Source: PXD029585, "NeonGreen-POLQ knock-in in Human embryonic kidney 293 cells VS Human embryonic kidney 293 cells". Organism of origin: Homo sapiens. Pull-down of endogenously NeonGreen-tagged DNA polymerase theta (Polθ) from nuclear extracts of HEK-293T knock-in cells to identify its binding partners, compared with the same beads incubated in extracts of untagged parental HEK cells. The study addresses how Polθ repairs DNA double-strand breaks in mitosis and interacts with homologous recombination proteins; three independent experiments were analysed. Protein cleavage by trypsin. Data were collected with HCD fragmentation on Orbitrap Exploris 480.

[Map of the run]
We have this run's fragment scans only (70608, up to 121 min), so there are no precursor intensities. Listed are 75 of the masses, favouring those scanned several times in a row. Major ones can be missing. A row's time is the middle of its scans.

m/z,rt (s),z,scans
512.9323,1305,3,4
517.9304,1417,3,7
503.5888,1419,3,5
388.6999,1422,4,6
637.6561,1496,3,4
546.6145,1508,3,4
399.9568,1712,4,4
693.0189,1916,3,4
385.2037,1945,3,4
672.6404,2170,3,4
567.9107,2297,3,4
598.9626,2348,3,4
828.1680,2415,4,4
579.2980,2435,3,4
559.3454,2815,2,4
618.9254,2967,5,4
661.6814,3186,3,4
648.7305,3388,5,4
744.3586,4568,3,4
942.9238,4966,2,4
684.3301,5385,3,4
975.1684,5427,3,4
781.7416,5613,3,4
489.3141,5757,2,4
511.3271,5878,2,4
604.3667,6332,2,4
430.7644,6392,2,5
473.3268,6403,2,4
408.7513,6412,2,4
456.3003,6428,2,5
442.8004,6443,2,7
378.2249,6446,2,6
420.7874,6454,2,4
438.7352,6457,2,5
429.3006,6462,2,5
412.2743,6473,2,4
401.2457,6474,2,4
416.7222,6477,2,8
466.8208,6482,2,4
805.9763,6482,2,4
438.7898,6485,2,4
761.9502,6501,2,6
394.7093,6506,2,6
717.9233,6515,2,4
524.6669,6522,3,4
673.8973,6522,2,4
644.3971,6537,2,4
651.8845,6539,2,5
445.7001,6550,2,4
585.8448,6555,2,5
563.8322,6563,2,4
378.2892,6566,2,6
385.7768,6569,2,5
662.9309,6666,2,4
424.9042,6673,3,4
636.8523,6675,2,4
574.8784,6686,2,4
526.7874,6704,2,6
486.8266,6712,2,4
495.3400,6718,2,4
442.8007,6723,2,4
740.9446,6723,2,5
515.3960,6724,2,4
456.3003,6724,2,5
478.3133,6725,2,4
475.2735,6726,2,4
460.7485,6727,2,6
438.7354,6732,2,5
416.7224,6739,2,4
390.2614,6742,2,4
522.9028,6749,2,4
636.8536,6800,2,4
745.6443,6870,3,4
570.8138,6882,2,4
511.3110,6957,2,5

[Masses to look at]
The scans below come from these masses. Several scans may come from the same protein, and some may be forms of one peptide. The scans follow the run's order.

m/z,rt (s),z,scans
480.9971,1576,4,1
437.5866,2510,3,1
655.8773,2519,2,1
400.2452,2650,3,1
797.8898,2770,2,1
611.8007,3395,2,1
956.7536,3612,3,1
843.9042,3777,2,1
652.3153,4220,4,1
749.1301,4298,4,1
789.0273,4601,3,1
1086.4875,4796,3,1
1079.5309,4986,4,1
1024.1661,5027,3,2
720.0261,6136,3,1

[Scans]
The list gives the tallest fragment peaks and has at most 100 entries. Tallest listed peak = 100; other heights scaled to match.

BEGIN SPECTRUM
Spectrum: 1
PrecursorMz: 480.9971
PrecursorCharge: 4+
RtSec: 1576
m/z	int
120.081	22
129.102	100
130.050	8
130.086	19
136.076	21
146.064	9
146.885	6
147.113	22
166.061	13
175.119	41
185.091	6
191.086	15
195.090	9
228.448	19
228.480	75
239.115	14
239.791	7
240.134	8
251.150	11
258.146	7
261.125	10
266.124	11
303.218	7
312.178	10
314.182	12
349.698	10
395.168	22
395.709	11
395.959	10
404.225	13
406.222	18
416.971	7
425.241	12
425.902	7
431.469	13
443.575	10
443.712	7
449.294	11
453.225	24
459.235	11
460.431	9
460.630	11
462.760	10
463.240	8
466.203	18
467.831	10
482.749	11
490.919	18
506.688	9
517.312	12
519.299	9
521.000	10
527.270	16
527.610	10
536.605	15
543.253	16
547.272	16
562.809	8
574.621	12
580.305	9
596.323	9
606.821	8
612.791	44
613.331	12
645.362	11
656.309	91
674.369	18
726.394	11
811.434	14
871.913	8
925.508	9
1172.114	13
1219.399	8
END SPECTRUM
Fragment annotation:
y1 +K	147.113
y5	674.369
y6 +H	811.434
y6++	406.222
y7++ +L	462.760
y8++ +L	519.299
y9++ +S	562.809
b2 +HQ	266.124
b3 +E	395.168
b4 +A	466.203
y1-H2O	129.102
y1-NH3	130.086
b10-NH3++	547.272
imm F	120.081
Peptide: HQEATETSLLHSHRFK (confidence 99%)

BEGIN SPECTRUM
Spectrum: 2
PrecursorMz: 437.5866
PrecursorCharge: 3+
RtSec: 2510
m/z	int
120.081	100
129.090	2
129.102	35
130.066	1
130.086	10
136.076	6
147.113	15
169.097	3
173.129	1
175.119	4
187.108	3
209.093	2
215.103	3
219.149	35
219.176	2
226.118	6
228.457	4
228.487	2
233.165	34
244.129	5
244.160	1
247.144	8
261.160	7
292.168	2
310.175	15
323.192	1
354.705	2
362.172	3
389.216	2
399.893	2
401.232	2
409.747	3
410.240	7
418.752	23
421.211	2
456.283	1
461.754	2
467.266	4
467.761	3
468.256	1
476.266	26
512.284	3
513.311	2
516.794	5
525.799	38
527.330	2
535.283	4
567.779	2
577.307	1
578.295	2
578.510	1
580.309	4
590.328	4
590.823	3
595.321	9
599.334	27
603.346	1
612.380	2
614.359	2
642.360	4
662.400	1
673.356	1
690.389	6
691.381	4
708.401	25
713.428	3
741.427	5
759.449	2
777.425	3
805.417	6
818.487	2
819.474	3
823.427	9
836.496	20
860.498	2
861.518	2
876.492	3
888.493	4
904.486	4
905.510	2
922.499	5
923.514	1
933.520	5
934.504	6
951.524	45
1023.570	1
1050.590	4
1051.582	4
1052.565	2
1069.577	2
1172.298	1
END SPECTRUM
Fragment annotation:
y1 +K	147.113
y2 +Y	310.175
y4 +RE	595.321
y5 +I	708.401
y5++	354.705
y6 +K	836.496
y6++	418.752
y7 +D	951.524
y7++	476.266
y8 +V	1050.590
y8++	525.799
y9++ +F	599.334
y9+++	399.893
b2 +LF	261.160
b5 +VDK	603.346
y1-H2O	129.102
y1-NH3	130.086
y2-H2O	292.168
y3-H2O	421.211
y4-H2O	577.307
y4-NH3	578.295
y5-H2O	690.389
y5-NH3	691.381
y6-H2O	818.487
y6-NH3	819.474
y6-H2O++	409.747
y6-NH3++	410.240
y7-H2O	933.520
y7-NH3	934.504
y8-H2O++	516.794
y9-H2O++	590.328
y9-NH3++	590.823
a2	233.165
int(VD-CO)	187.108
int(VD)	215.103
int(FV-CO)	219.149
int(DK)	244.129
int(FV)	247.144
int(FVD)	362.172
int(VDKI)	456.283
int(DKIR)	513.311
int(KIRE)	527.330
imm F	120.081
imm Y	136.076
Peptide: LFVDKIREYK (confidence 99%)

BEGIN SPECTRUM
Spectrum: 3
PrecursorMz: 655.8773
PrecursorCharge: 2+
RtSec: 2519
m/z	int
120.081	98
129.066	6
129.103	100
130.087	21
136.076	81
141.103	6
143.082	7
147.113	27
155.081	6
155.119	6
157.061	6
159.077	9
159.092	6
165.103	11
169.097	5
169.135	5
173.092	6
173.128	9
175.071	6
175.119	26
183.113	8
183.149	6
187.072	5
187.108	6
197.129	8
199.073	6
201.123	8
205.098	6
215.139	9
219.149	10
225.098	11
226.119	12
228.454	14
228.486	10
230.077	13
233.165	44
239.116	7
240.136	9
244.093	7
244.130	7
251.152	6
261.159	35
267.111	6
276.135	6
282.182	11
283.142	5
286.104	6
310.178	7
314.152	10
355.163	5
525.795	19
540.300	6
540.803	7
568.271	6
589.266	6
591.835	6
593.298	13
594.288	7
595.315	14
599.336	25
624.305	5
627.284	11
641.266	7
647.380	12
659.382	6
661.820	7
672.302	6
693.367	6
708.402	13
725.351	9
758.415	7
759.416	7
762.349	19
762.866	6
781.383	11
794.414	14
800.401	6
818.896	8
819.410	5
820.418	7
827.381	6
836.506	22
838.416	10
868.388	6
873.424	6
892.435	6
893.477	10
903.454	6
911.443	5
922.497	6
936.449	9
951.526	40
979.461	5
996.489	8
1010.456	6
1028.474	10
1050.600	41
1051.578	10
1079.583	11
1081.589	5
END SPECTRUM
Same neutral mass as scan 2, at another charge and at about the same time. Recurring here: scan 2's y2, y4, y5, y6, y7, y8, y8++ and y9++.
Fragment annotation:
y1 +K	147.113
y2 +Y	310.178
y4 +RE	595.315
y5 +I	708.402
y6 +K	836.506
y7 +D	951.526
y8 +V	1050.600
y8++	525.795
y9++ +F	599.336
b2 +LF	261.159
y1-H2O	129.103
y1-NH3	130.087
a2	233.165
imm F	120.081
imm Y	136.076
Peptide: LFVDKIREYK (confidence 99%)

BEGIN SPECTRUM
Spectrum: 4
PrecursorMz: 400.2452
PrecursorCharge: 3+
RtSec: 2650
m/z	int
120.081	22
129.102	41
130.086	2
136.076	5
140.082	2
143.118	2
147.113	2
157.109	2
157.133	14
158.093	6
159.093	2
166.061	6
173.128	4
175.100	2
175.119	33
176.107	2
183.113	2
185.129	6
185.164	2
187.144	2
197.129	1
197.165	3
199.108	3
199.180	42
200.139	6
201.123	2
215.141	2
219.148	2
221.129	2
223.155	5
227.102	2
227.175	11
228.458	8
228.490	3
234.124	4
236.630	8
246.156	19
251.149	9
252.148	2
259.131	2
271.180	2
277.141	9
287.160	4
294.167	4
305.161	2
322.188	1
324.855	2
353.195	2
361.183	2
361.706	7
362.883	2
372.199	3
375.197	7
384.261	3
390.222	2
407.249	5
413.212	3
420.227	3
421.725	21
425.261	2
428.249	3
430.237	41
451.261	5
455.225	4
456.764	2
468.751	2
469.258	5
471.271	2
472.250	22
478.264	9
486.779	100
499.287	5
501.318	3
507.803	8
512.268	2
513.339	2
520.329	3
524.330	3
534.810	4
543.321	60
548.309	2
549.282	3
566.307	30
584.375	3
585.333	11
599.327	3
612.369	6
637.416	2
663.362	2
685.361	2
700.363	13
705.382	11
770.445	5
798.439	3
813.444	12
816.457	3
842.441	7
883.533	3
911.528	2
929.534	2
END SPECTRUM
Fragment annotation:
y1 +R	175.119
y2 +F	322.188
y3 +F	469.258
y4 +P	566.307
y5++ +R	361.706
y6++ +H	430.237
y6+++	287.160
y7++ +L	486.779
y7+++	324.855
y8++ +L	543.321
b2 +LL	227.175
y1-H2O	157.109
y1-NH3	158.093
y2-NH3	305.161
y4-NH3	549.282
y5-NH3	705.382
y5-NH3++	353.195
y6-NH3	842.441
y6-NH3++	421.725
y7-NH3++	478.264
y8-NH3++	534.810
a2	199.180
int(LH-CO)	223.155
int(LH)	251.149
int(HR)	294.167
int(LHR)	407.249
imm F	120.081
Peptide: LLLHRPFFR (confidence 99%)

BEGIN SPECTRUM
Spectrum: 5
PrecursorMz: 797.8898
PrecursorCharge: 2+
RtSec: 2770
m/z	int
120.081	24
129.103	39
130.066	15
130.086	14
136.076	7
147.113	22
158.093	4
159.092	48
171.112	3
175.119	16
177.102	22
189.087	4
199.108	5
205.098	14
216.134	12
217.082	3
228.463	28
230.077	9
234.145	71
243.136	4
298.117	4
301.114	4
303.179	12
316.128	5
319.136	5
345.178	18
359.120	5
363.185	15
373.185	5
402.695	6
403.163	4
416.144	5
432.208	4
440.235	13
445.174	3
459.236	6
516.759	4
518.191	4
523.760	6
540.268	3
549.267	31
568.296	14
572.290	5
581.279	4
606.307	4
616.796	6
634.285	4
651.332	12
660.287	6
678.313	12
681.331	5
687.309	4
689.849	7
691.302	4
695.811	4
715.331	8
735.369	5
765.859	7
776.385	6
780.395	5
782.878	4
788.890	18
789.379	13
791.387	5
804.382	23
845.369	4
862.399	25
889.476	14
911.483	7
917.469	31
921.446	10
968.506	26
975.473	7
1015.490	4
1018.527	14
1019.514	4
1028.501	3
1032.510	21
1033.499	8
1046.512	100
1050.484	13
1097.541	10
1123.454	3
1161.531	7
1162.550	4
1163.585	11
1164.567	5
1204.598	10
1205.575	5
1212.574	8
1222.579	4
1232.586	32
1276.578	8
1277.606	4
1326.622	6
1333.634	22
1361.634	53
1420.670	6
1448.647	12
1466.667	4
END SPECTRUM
Fragment annotation:
y1 +K	147.113
y2 +S	234.145
y3 +E	363.185
y4 +W	549.267
y5 +E	678.313
y6 +L	791.387
y10++	568.296
y11 +S	1222.579
y12++ +R	689.849
b2 +SE	217.082
b3 +R	373.185
b6 +SSS	634.285
b7 +G	691.302
b8 +L	804.382
b8++	402.695
b9 +L	917.469
b9++	459.236
b10 +E	1046.512
b10++	523.760
b11 +W	1232.586
b11++	616.796
b12 +E	1361.634
b12++	681.331
b13 +S	1448.647
y1-H2O	129.103
y1-NH3	130.086
y2-H2O	216.134
y3-H2O	345.178
y5-H2O	660.287
y11-H2O	1204.598
y11-NH3	1205.575
b10-H2O	1028.501
a2	189.087
a8	776.385
a9	889.476
a12	1333.634
a13	1420.670
p-H2O++	788.890
p-NH3++	789.379
int(GL)	171.112
int(LE)	243.136
int(EW-H2O)	298.117
int(EW)	316.128
int(WES)	403.163
int(EWE)	445.174
imm W	159.092
Peptide: SERSSSGLLEWESK (confidence 99%)

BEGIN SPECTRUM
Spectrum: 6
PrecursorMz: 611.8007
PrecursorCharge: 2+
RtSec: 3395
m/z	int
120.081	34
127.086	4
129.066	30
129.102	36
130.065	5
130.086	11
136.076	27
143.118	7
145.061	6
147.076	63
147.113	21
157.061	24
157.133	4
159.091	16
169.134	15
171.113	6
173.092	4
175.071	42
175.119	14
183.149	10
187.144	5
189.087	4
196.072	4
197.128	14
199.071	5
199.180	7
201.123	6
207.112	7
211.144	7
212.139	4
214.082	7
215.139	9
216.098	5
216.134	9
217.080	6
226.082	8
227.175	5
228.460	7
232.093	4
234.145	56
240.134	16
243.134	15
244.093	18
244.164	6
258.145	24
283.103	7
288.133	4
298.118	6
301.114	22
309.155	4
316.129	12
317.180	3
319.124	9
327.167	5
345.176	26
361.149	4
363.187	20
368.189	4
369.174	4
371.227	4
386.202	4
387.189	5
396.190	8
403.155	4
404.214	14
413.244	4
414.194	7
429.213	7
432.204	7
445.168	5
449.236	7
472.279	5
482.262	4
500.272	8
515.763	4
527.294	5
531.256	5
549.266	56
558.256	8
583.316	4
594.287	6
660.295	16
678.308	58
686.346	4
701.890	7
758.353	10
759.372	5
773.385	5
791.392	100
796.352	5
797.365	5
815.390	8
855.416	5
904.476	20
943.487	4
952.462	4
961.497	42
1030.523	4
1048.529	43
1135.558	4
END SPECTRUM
Compared with scan 5, the neutral mass is about 372.18 Da lighter. Recurring here: that scan's y1, y2, y3, y4, y5 and y6. Shifted by that mass: that scan's b7 to 319.124 (b4 here), b8 to 432.204 (b5 here).
Fragment annotation:
y1 +K	147.113
y2 +S	234.145
y3 +E	363.187
y4 +W	549.266
y5 +E	678.308
y6 +L	791.392
y7 +L	904.476
y8 +G	961.497
y9 +S	1048.529
y10 +S	1135.558
b2 +SS	175.071
b4 +SG	319.124
b5 +L	432.204
y1-H2O	129.102
y1-NH3	130.086
y2-H2O	216.134
y3-H2O	345.176
y4-H2O	531.256
y5-H2O	660.295
y6-H2O	773.385
y8-H2O	943.487
y9-H2O	1030.523
y9-H2O++	515.763
b2-H2O	157.061
b3-H2O	244.093
b4-H2O	301.114
b5-H2O	414.194
a2	147.076
a5	404.214
int(GL-CO)	143.118
int(SG)	145.061
int(GL)	171.113
int(ES-CO)	189.087
int(ES-H2O)	199.071
int(LL-CO)	199.180
int(SSG-H2O)	214.082
int(LE-CO)	215.139
int(ES)	217.080
int(LL)	227.175
int(SSG)	232.093
int(SGL-H2O)	240.134
int(LE)	243.134
int(SGL)	258.145
int(EW-CO)	288.133
int(EW-H2O)	298.118
int(EW)	316.129
int(SGLL)	371.227
int(LEW)	429.213
int(EWE)	445.168
int(LEWE)	558.256
imm W	159.091
Peptide: SSSGLLEWESK (confidence 99%)

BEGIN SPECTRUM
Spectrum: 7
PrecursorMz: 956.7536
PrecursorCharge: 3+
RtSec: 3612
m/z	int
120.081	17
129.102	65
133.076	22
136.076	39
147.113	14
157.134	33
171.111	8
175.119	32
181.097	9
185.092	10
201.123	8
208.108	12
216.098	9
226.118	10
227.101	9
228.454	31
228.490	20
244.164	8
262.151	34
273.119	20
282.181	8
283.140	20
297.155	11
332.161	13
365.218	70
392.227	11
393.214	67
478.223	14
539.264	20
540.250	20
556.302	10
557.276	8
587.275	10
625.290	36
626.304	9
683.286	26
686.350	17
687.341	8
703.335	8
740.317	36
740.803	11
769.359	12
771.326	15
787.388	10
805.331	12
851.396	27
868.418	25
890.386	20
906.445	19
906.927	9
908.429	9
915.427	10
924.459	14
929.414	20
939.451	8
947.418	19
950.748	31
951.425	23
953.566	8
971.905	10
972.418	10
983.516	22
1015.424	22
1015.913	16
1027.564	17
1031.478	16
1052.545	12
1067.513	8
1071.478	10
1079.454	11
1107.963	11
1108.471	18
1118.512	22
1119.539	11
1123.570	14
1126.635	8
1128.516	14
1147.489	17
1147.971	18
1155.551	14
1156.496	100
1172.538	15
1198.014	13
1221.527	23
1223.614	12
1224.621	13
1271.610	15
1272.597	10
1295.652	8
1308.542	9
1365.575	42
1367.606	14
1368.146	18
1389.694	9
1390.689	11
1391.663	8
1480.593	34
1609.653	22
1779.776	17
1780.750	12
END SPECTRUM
Fragment annotation:
y1 +R	175.119
y2 +S	262.151
y4 +SE	478.223
y5 +F	625.290
y6 +D	740.317
y7 +K	868.418
y8 +Y	1031.478
y9 +S	1118.512
y10 +C	1221.527
y11 +S	1308.542
y12 +G	1365.575
y12++	683.286
y13 +D	1480.593
y13++	740.803
y14 +E	1609.653
y14++	805.331
y16 +GL	1779.776
y16++	890.386
y17++ +Y	971.905
y18++ +S	1015.424
y19++ +Q	1079.454
y20++ +G	1107.963
y21++ +P	1156.496
b2 +QP	226.118
b3 +A	297.155
b5 +IM[Oxidation]	557.276
y7-NH3	851.396
y21-H2O++	1147.489
y21-NH3++	1147.971
b2-H2O	208.108
b4-H2O	392.227
b4-NH3	393.214
b5-H2O	539.264
b5-NH3	540.250
b9-H2O	908.429
b10-H2O	1071.478
b11-H2O	1128.516
p-H2O+++	950.748
int(GL)	171.111
int(QS)	216.098
int(GQS)	273.119
int(PAI)	282.181
int(PGQ)	283.140
int(AIM[Oxidation])	332.161
imm F	120.081
imm Y	136.076
y20++ iso1	1108.471
Peptide: QPAIM[Oxidation]PGQSYGLEDGSCSYKDFSESR (confidence 99%)

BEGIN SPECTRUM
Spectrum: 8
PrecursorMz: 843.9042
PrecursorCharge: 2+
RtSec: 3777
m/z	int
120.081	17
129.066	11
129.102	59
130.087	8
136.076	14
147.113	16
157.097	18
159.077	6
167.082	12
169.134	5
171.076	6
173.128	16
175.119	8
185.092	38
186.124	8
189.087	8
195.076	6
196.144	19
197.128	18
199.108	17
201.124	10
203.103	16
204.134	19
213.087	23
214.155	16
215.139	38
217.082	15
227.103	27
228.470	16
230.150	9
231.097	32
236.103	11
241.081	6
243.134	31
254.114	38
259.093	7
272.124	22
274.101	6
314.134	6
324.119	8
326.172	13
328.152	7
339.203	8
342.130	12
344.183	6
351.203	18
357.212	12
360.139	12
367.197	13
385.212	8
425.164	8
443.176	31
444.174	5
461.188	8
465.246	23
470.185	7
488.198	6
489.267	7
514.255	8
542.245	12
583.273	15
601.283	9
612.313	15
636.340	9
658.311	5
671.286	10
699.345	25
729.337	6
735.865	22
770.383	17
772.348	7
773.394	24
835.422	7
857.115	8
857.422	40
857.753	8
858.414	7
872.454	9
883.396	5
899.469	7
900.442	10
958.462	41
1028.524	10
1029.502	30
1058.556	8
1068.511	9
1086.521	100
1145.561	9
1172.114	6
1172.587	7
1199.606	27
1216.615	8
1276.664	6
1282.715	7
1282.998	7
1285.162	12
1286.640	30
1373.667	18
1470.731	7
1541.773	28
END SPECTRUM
Fragment annotation:
y1 +K	147.113
y2 +G	204.134
y3 +F	351.203
y4 +N	465.246
y5 +F	612.313
y6 +S	699.345
y7 +A	770.383
y8 +S	857.422
y9 +T	958.462
y10 +A	1029.502
y11 +G	1086.521
y12 +L	1199.606
y13 +S	1286.640
y14 +S	1373.667
y15 +P	1470.731
y15++	735.865
b2 +TD	217.082
b3 +P	314.134
b5 +SS	488.198
b6 +L	601.283
b7 +G	658.311
b8 +A	729.337
y1-H2O	129.102
y1-NH3	130.087
y2-H2O	186.124
y11-H2O	1068.511
b5-H2O	470.185
b6-H2O	583.273
a2	189.087
int(PSS-H2O)	254.114
int(PSS)	272.124
imm F	120.081
Peptide: TDPSSLGATSASFNFGK (confidence 99%)

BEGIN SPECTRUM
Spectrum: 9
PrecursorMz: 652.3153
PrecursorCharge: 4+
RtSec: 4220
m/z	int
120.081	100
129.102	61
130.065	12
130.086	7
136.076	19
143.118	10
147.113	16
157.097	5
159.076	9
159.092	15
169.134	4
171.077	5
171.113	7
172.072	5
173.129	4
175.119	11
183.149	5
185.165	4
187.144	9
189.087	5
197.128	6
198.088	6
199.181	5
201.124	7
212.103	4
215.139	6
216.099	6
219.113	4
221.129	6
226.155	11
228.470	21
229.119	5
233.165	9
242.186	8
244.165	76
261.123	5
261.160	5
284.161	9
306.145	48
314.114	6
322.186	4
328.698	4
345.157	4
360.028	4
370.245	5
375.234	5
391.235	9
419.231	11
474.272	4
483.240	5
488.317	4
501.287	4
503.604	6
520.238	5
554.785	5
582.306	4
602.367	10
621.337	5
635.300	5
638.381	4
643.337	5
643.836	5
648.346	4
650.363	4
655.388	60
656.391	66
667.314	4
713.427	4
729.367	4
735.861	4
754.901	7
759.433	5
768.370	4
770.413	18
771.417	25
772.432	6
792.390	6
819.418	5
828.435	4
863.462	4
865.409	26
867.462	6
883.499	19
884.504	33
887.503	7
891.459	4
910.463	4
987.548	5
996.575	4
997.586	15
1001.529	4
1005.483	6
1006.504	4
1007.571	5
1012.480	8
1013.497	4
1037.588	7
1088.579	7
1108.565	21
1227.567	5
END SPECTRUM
Fragment annotation:
y1 +K	147.113
y2 +P	244.165
y5 +FED	635.300
y7 +FK	910.463
y9 +PT	1108.565
y9++	554.785
y12++ +NTF	735.861
b2 +LK	242.186
b3 +Q	370.245
b4 +M	501.287
b5 +F	648.346
b7 +GN	819.418
b9 +AD	1005.483
y1-H2O	129.102
y1-NH3	130.086
y2-H2O	226.155
y13-H2O++	792.390
b12-H2O++	667.314
int(PTFK)	474.272
int(KFED)	520.238
int(PTFKF)	621.337
imm F	120.081
Peptide: LKQMFGNADMNTFPTFKFEDPK (confidence 99%)

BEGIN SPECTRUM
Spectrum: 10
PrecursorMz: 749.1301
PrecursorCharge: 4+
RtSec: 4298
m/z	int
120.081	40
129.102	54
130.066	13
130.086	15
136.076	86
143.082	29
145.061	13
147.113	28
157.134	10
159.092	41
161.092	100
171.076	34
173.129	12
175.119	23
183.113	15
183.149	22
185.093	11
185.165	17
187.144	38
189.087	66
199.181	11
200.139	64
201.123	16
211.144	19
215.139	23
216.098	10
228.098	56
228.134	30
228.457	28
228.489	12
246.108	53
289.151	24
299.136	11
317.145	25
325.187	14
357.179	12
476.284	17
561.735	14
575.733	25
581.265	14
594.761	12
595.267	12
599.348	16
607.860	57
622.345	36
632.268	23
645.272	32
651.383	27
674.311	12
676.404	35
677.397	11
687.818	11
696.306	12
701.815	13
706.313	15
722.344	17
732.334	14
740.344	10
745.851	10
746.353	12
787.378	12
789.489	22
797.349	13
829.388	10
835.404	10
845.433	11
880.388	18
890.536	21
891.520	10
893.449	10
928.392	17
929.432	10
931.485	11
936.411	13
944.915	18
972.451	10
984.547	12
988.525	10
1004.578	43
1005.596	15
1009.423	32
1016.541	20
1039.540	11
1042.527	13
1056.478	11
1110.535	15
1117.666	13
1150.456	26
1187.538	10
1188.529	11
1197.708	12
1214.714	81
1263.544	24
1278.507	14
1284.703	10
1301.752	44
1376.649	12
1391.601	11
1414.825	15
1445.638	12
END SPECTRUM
Fragment annotation:
y1 +K	147.113
y4 +SNK	476.284
y6 +SI	676.404
y7 +L	789.489
y8 +T	890.536
y9 +N	1004.578
y10 +L	1117.666
y11 +P	1214.714
y11++	607.860
y12 +S	1301.752
y12++	651.383
y13 +L	1414.825
b2 +TS	189.087
b3 +G	246.108
b4 +A	317.145
y1-H2O	129.102
y1-NH3	130.086
y11-NH3++	599.348
y12-NH3	1284.703
b2-H2O	171.076
b3-H2O	228.098
b4-H2O	299.136
a2	161.092
a4	289.151
int(SG)	145.061
int(LS-CO)	173.129
int(LS-H2O)	183.113
int(PL-CO)	183.149
int(PS)	185.093
int(TL-CO)	187.144
int(LN-CO)	200.139
int(LS)	201.123
int(PL)	211.144
int(TL)	215.139
int(NT)	216.098
int(LN)	228.134
int(PLN)	325.187
int(PSSWH)	595.267
imm Y	136.076
imm W	159.092
Peptide: TSGAPSSWHSSSMYLLSPLNTLSISNKK (confidence 90%)

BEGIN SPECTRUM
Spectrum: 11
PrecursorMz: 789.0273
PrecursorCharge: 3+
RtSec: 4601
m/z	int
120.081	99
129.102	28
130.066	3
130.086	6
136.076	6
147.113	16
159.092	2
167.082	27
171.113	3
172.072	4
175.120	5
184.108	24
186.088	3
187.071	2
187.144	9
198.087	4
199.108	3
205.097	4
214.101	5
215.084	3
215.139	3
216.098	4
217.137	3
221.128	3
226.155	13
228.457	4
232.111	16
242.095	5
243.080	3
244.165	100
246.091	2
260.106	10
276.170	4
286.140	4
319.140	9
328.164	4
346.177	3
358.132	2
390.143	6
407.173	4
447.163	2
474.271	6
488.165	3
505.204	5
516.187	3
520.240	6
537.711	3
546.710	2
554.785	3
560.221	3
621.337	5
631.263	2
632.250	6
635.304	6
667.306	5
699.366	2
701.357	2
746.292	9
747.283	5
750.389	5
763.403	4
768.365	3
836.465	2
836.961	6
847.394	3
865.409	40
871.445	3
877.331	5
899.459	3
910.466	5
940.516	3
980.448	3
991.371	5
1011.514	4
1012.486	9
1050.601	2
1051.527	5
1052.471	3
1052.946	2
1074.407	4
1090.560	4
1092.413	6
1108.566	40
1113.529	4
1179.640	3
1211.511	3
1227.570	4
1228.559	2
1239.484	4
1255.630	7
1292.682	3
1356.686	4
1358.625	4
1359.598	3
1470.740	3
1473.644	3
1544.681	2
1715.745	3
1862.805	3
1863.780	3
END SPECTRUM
Relative to scan 9, the neutral mass is about 241.17 Da lighter. The peaks in common include that scan's y1, y2, y5, y7, y9 and y9++. Moved by the same mass: scan 9's b5 to 407.173 (b3 here).
Fragment annotation:
y1 +K	147.113
y2 +P	244.165
y5 +FED	635.304
y6 +K	763.403
y7 +F	910.466
y8 +T	1011.514
y9 +P	1108.566
y9++	554.785
y10 +F	1255.630
y11 +T	1356.686
b2 +QM	260.106
b3 +F	407.173
y1-H2O	129.102
y1-NH3	130.086
y2-H2O	226.155
y9-H2O	1090.560
b2-H2O	242.095
b2-NH3	243.080
b6-H2O	631.263
b6-NH3	632.250
b7-H2O	746.292
b7-NH3	747.283
b8-H2O	877.331
b9-H2O	991.371
b11-H2O	1239.484
b18-NH3++	1052.946
a2	232.111
int(PT-CO)	171.113
int(GN)	172.072
int(NA)	186.088
int(AD)	187.071
int(NT-H2O)	198.087
int(PT)	199.108
int(FG)	205.097
int(NT)	216.098
int(MN)	246.091
int(FK)	276.170
int(FGN)	319.140
int(TFP-H2O)	328.164
int(TFP)	346.177
int(PTFK)	474.271
int(KFED)	520.240
int(PTFKF)	621.337
imm F	120.081
Peptide: QMFGNADMNTFPTFKFEDPK (confidence 99%)

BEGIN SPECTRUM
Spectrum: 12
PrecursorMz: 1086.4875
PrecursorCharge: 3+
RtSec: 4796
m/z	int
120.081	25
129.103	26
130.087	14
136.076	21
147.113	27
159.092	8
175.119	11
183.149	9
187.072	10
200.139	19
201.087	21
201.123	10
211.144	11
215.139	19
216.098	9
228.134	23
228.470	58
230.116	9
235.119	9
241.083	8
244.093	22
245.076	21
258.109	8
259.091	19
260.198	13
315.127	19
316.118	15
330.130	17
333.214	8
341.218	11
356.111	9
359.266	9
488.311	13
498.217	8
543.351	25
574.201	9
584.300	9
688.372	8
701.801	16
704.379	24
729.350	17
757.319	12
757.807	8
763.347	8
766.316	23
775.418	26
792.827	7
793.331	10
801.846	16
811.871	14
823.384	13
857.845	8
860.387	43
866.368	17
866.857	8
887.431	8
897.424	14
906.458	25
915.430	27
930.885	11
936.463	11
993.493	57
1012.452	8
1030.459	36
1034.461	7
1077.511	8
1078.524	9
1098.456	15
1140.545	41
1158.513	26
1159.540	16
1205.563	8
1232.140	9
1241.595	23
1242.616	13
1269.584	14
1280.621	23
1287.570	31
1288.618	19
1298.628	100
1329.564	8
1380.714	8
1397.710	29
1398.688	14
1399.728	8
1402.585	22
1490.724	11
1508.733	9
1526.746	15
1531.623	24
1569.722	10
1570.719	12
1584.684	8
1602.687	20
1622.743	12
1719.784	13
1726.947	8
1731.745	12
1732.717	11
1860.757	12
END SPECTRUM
Fragment annotation:
y1 +K	147.113
y2 +L	260.198
y3 +V	359.266
y4 +E	488.311
y6 +SE	704.379
y7 +A	775.418
y8 +M	906.458
y9 +S	993.493
y10 +F	1140.545
y11 +T	1241.595
y12 +G	1298.628
y13 +V	1397.710
y14 +E	1526.746
b6	729.350
b7 +W	915.430
b8 +D	1030.459
b9 +Q	1158.513
b10 +E	1287.570
b11 +D	1402.585
b11++	701.801
b12 +E	1531.623
b12++	766.316
b13 +A	1602.687
b13++	801.846
b14++ +E	866.368
b15 +E	1860.757
b15++	930.885
y1-H2O	129.103
y1-NH3	130.087
y12-H2O	1280.621
y14-H2O	1508.733
b7-H2O	897.424
b8-H2O	1012.452
b12-H2O++	757.319
b12-NH3++	757.807
b13-H2O	1584.684
b13-H2O++	792.827
b13-NH3++	793.331
b14-NH3++	857.845
a2	215.139
a7	887.431
int(EA)	201.087
int(DQ-CO)	216.098
int(QE-CO)	230.116
int(EE-H2O)	241.083
int(DQ)	244.093
int(ED)	245.076
int(QE)	258.109
int(EE)	259.091
int(EAE)	330.130
imm F	120.081
imm W	159.092
Peptide: ELTDRNWDQEDEAEEVGTFSMASEEVLK (confidence 99%)

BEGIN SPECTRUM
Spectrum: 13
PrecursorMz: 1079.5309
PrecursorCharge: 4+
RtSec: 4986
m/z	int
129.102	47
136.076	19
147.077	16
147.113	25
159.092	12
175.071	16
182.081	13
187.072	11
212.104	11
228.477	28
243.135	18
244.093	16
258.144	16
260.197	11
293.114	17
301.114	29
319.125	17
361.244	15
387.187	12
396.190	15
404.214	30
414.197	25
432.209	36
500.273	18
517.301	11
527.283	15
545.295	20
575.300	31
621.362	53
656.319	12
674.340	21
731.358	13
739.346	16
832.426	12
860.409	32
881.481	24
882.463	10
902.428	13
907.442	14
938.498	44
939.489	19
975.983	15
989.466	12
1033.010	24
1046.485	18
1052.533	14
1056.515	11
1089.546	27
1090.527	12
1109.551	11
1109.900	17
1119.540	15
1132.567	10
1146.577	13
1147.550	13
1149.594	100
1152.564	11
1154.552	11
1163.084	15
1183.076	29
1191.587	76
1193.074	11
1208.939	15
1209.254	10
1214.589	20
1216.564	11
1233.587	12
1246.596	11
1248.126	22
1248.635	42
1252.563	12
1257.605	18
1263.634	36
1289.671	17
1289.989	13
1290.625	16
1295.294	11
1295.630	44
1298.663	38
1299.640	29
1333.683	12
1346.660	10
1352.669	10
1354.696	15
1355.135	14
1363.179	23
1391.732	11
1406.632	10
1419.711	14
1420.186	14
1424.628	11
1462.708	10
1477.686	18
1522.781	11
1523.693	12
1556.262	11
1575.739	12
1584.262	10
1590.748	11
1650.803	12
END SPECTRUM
Relative to scan 6, this peptide measures about 3092.51 Da heavier. Recurring here: that scan's b2, b4, b5 and y1.
Fragment annotation:
y1 +K	147.113
y2 +L	260.197
y3 +T	361.244
y5 +PY	621.362
y7 +PY	881.481
y8 +G	938.498
y9 +N	1052.533
y10 +P	1149.594
y10++	575.300
y11 +N	1263.634
y12 +K	1391.732
y13 +M	1522.781
y14 +Q	1650.803
y15++ +Y	907.442
y16++ +H	975.983
y17++ +N	1033.010
y18++ +L	1089.546
y19++ +F	1163.084
y20++ +G	1191.587
y21++ +L	1248.126
y21+++	832.426
y22++ +T	1298.663
y23++ +E	1363.179
y24++ +L	1419.711
y27++ +SDA	1556.262
y29+++ +SK	1109.551
y30+++ +E	1152.564
y31+++ +W	1214.589
y32+++ +E	1257.605
y33+++ +L	1295.294
b2 +SS	175.071
b4 +SG	319.125
b5 +L	432.209
b6 +L	545.295
b7 +E	674.340
b8 +W	860.409
b9 +E	989.466
b13	1406.632
b14 +A	1477.686
b14++	739.346
b15 +L	1590.748
b22++	1183.076
b26++	1462.708
b36+++	1352.669
y1-H2O	129.102
y10-NH3	1132.567
y11-NH3	1246.596
y19-NH3++	1154.552
y22-H2O++	1289.671
b3-H2O	244.093
b4-H2O	301.114
b5-H2O	414.197
b6-H2O	527.283
b7-H2O	656.319
b17-NH3++	902.428
a2	147.077
a5	404.214
a6	517.301
int(DA)	187.072
int(NP)	212.104
int(LE)	243.135
int(SGL)	258.144
int(SDAL)	387.187
imm Y	136.076
imm W	159.092
y21++ iso1	1248.635
y33+++ iso1	1295.630
Peptide: SSSGLLEWESKSDALETLGFLNHYQMKNPNGPYPYTLK (confidence 99%)

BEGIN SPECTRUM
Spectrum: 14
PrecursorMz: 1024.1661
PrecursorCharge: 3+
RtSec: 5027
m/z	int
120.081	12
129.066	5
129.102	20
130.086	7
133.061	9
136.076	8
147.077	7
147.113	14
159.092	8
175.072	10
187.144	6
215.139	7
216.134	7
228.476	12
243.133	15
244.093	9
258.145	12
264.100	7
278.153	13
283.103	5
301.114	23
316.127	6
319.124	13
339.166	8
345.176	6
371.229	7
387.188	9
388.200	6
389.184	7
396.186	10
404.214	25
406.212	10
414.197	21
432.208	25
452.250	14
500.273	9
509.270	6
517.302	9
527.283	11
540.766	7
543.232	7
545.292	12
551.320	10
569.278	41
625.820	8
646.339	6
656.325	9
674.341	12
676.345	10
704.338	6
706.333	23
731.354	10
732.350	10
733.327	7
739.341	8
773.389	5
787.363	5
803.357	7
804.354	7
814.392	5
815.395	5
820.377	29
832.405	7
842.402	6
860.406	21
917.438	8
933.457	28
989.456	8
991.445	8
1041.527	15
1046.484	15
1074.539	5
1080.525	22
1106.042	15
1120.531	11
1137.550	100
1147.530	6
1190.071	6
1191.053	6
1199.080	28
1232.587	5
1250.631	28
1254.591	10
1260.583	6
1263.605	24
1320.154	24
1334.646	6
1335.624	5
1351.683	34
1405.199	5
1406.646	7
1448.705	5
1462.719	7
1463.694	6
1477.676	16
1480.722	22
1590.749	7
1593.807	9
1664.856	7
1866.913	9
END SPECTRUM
Against scan 13, the neutral mass is about 1244.62 Da lighter. The peaks in common include that scan's b7, b8, b9, b13, b14, b14++, b15 and y1. Shifted by that mass, divided by the ion's charge: that scan's y19++ to 540.766 (y8++ here), y21++ to 625.820 (y10++ here), y22++ to 676.345 (y11++ here).
Fragment annotation:
y1 +K	147.113
y2 +M	278.153
y3 +Q	406.212
y4 +Y	569.278
y5 +H	706.333
y6 +N	820.377
y7 +L	933.457
y8 +F	1080.525
y8++	540.766
y9 +G	1137.550
y10 +L	1250.631
y10++	625.820
y11 +T	1351.683
y11++	676.345
y12 +E	1480.722
y13 +L	1593.807
y14 +A	1664.856
y16 +SD	1866.913
y18++ +SK	1041.527
y19++ +E	1106.042
y20++ +W	1199.080
y21++ +E	1263.605
y22++ +L	1320.154
y24++ +GL	1405.199
y25++ +S	1448.705
b2 +SS	175.072
b4 +SG	319.124
b5 +L	432.208
b6 +L	545.292
b7 +E	674.341
b8 +W	860.406
b9 +E	989.456
b13	1406.646
b14 +A	1477.676
b14++	739.341
b15 +L	1590.749
y1-H2O	129.102
y1-NH3	130.086
y3-H2O	388.200
y3-NH3	389.184
y6-NH3	803.357
y9-NH3	1120.531
y11-NH3	1334.646
y12-NH3	1463.694
y12-NH3++	732.350
y20-H2O++	1190.071
y21-H2O++	1254.591
b3-H2O	244.093
b4-H2O	301.114
b5-H2O	414.197
b6-H2O	527.283
b7-H2O	656.325
b8-H2O	842.402
b15-NH3++	787.363
a2	147.077
a5	404.214
a7	646.339
int(TL-CO)	187.144
int(TL)	215.139
int(SK)	216.134
int(LE)	243.133
int(SGL)	258.145
int(EW)	316.127
int(ESK)	345.176
int(SGLL)	371.229
int(SDAL)	387.188
int(NHYQ)	543.232
imm F	120.081
imm Y	136.076
imm W	159.092
y6-NH3 iso1	804.354
Peptide: SSSGLLEWESKSDALETLGFLNHYQMK (confidence 99%)

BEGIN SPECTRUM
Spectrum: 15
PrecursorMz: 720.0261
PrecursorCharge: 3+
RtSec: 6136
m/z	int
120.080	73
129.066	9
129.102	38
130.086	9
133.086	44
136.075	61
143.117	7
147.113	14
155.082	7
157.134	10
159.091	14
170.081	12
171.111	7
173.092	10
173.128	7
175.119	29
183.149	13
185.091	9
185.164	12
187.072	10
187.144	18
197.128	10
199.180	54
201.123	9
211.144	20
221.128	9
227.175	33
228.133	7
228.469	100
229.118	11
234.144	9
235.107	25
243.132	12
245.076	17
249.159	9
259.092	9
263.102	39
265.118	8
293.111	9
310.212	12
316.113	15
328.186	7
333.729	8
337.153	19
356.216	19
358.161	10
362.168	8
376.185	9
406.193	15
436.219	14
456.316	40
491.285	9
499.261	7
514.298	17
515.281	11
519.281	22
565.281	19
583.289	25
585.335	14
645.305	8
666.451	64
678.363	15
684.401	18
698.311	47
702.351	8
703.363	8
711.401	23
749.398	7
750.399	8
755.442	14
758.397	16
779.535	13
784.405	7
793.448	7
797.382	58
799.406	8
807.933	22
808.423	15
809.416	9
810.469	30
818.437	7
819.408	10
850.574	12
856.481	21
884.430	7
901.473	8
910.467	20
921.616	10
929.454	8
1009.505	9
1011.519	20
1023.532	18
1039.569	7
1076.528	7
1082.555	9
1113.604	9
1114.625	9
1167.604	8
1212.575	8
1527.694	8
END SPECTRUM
Fragment annotation:
y1 +K	147.113
y2 +S	234.144
y3 +C	337.153
y4 +V	436.219
y5 +F	583.289
y6 +D	698.311
y7 +V	797.382
y8 +L	910.467
y9 +T	1011.519
y10 +A	1082.555
b2 +II	227.175
b3 +E	356.216
b4 +Y	519.281
b7 +IGE	818.437
b9 +EE	1076.528
y1-H2O	129.102
y1-NH3	130.086
y5-H2O	565.281
b8-H2O	929.454
a2	199.180
a4	491.285
int(GEE)	316.113
int(LVD)	328.186
int(VDF)	362.168
int(IEY)	406.193
imm F	120.080
imm Y	136.075
Peptide: IIEYIGEEEATLVDFVCSK (confidence 99%)

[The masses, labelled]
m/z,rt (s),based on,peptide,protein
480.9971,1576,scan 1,HQEATETSLLHSHRFK,HASPIN
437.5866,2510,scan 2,LFVDKIREYK,ATP5PF
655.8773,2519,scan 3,LFVDKIREYK,ATP5PF
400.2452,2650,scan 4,LLLHRPFFR,DIMT1
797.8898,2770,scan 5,SERSSSGLLEWESK,HNRNPL
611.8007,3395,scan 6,SSSGLLEWESK,HNRNPL
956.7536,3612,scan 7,QPAIM[Oxidation]PGQSYGLEDGSCSYKDFSESR,HNRNPL
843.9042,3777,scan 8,TDPSSLGATSASFNFGK,NUP50
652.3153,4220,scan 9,LKQMFGNADMNTFPTFKFEDPK,ATP5PF
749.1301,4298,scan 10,TSGAPSSWHSSSMYLLSPLNTLSISNKK,HASPIN
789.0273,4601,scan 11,QMFGNADMNTFPTFKFEDPK,ATP5PF
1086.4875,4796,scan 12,ELTDRNWDQEDEAEEVGTFSMASEEVLK,NUP50
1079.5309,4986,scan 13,SSSGLLEWESKSDALETLGFLNHYQMKNPNGPYPYTLK,HNRNPL
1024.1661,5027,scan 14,SSSGLLEWESKSDALETLGFLNHYQMK,HNRNPL
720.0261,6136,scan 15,IIEYIGEEEATLVDFVCSK,RBM25

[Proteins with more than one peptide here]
- Scans 1 and 10: 2 peptides of Serine/threonine-protein kinase haspin (HASPIN, Q8TF76). These scans cover residues 342-357 and 429-456 of its 798 residues.
- Scans 2, 3, 9 and 11: 3 peptides of ATP synthase peripheral stalk subunit F6, mitochondrial (ATP5PF, P18859). These scans cover residues 42-51 and 78-99 of its 108 residues.
- Scans 5, 6, 7, 13 and 14: 5 peptides of Heterogeneous nuclear ribonucleoprotein L (HNRNPL, P14866). These scans cover residues 456-481 and 539-579 of its 589 residues.
- Scans 8 and 12: 2 peptides of Nuclear pore complex protein Nup50 (NUP50, Q9UKX7). These scans cover residues 9-36 and 259-275 of its 468 residues.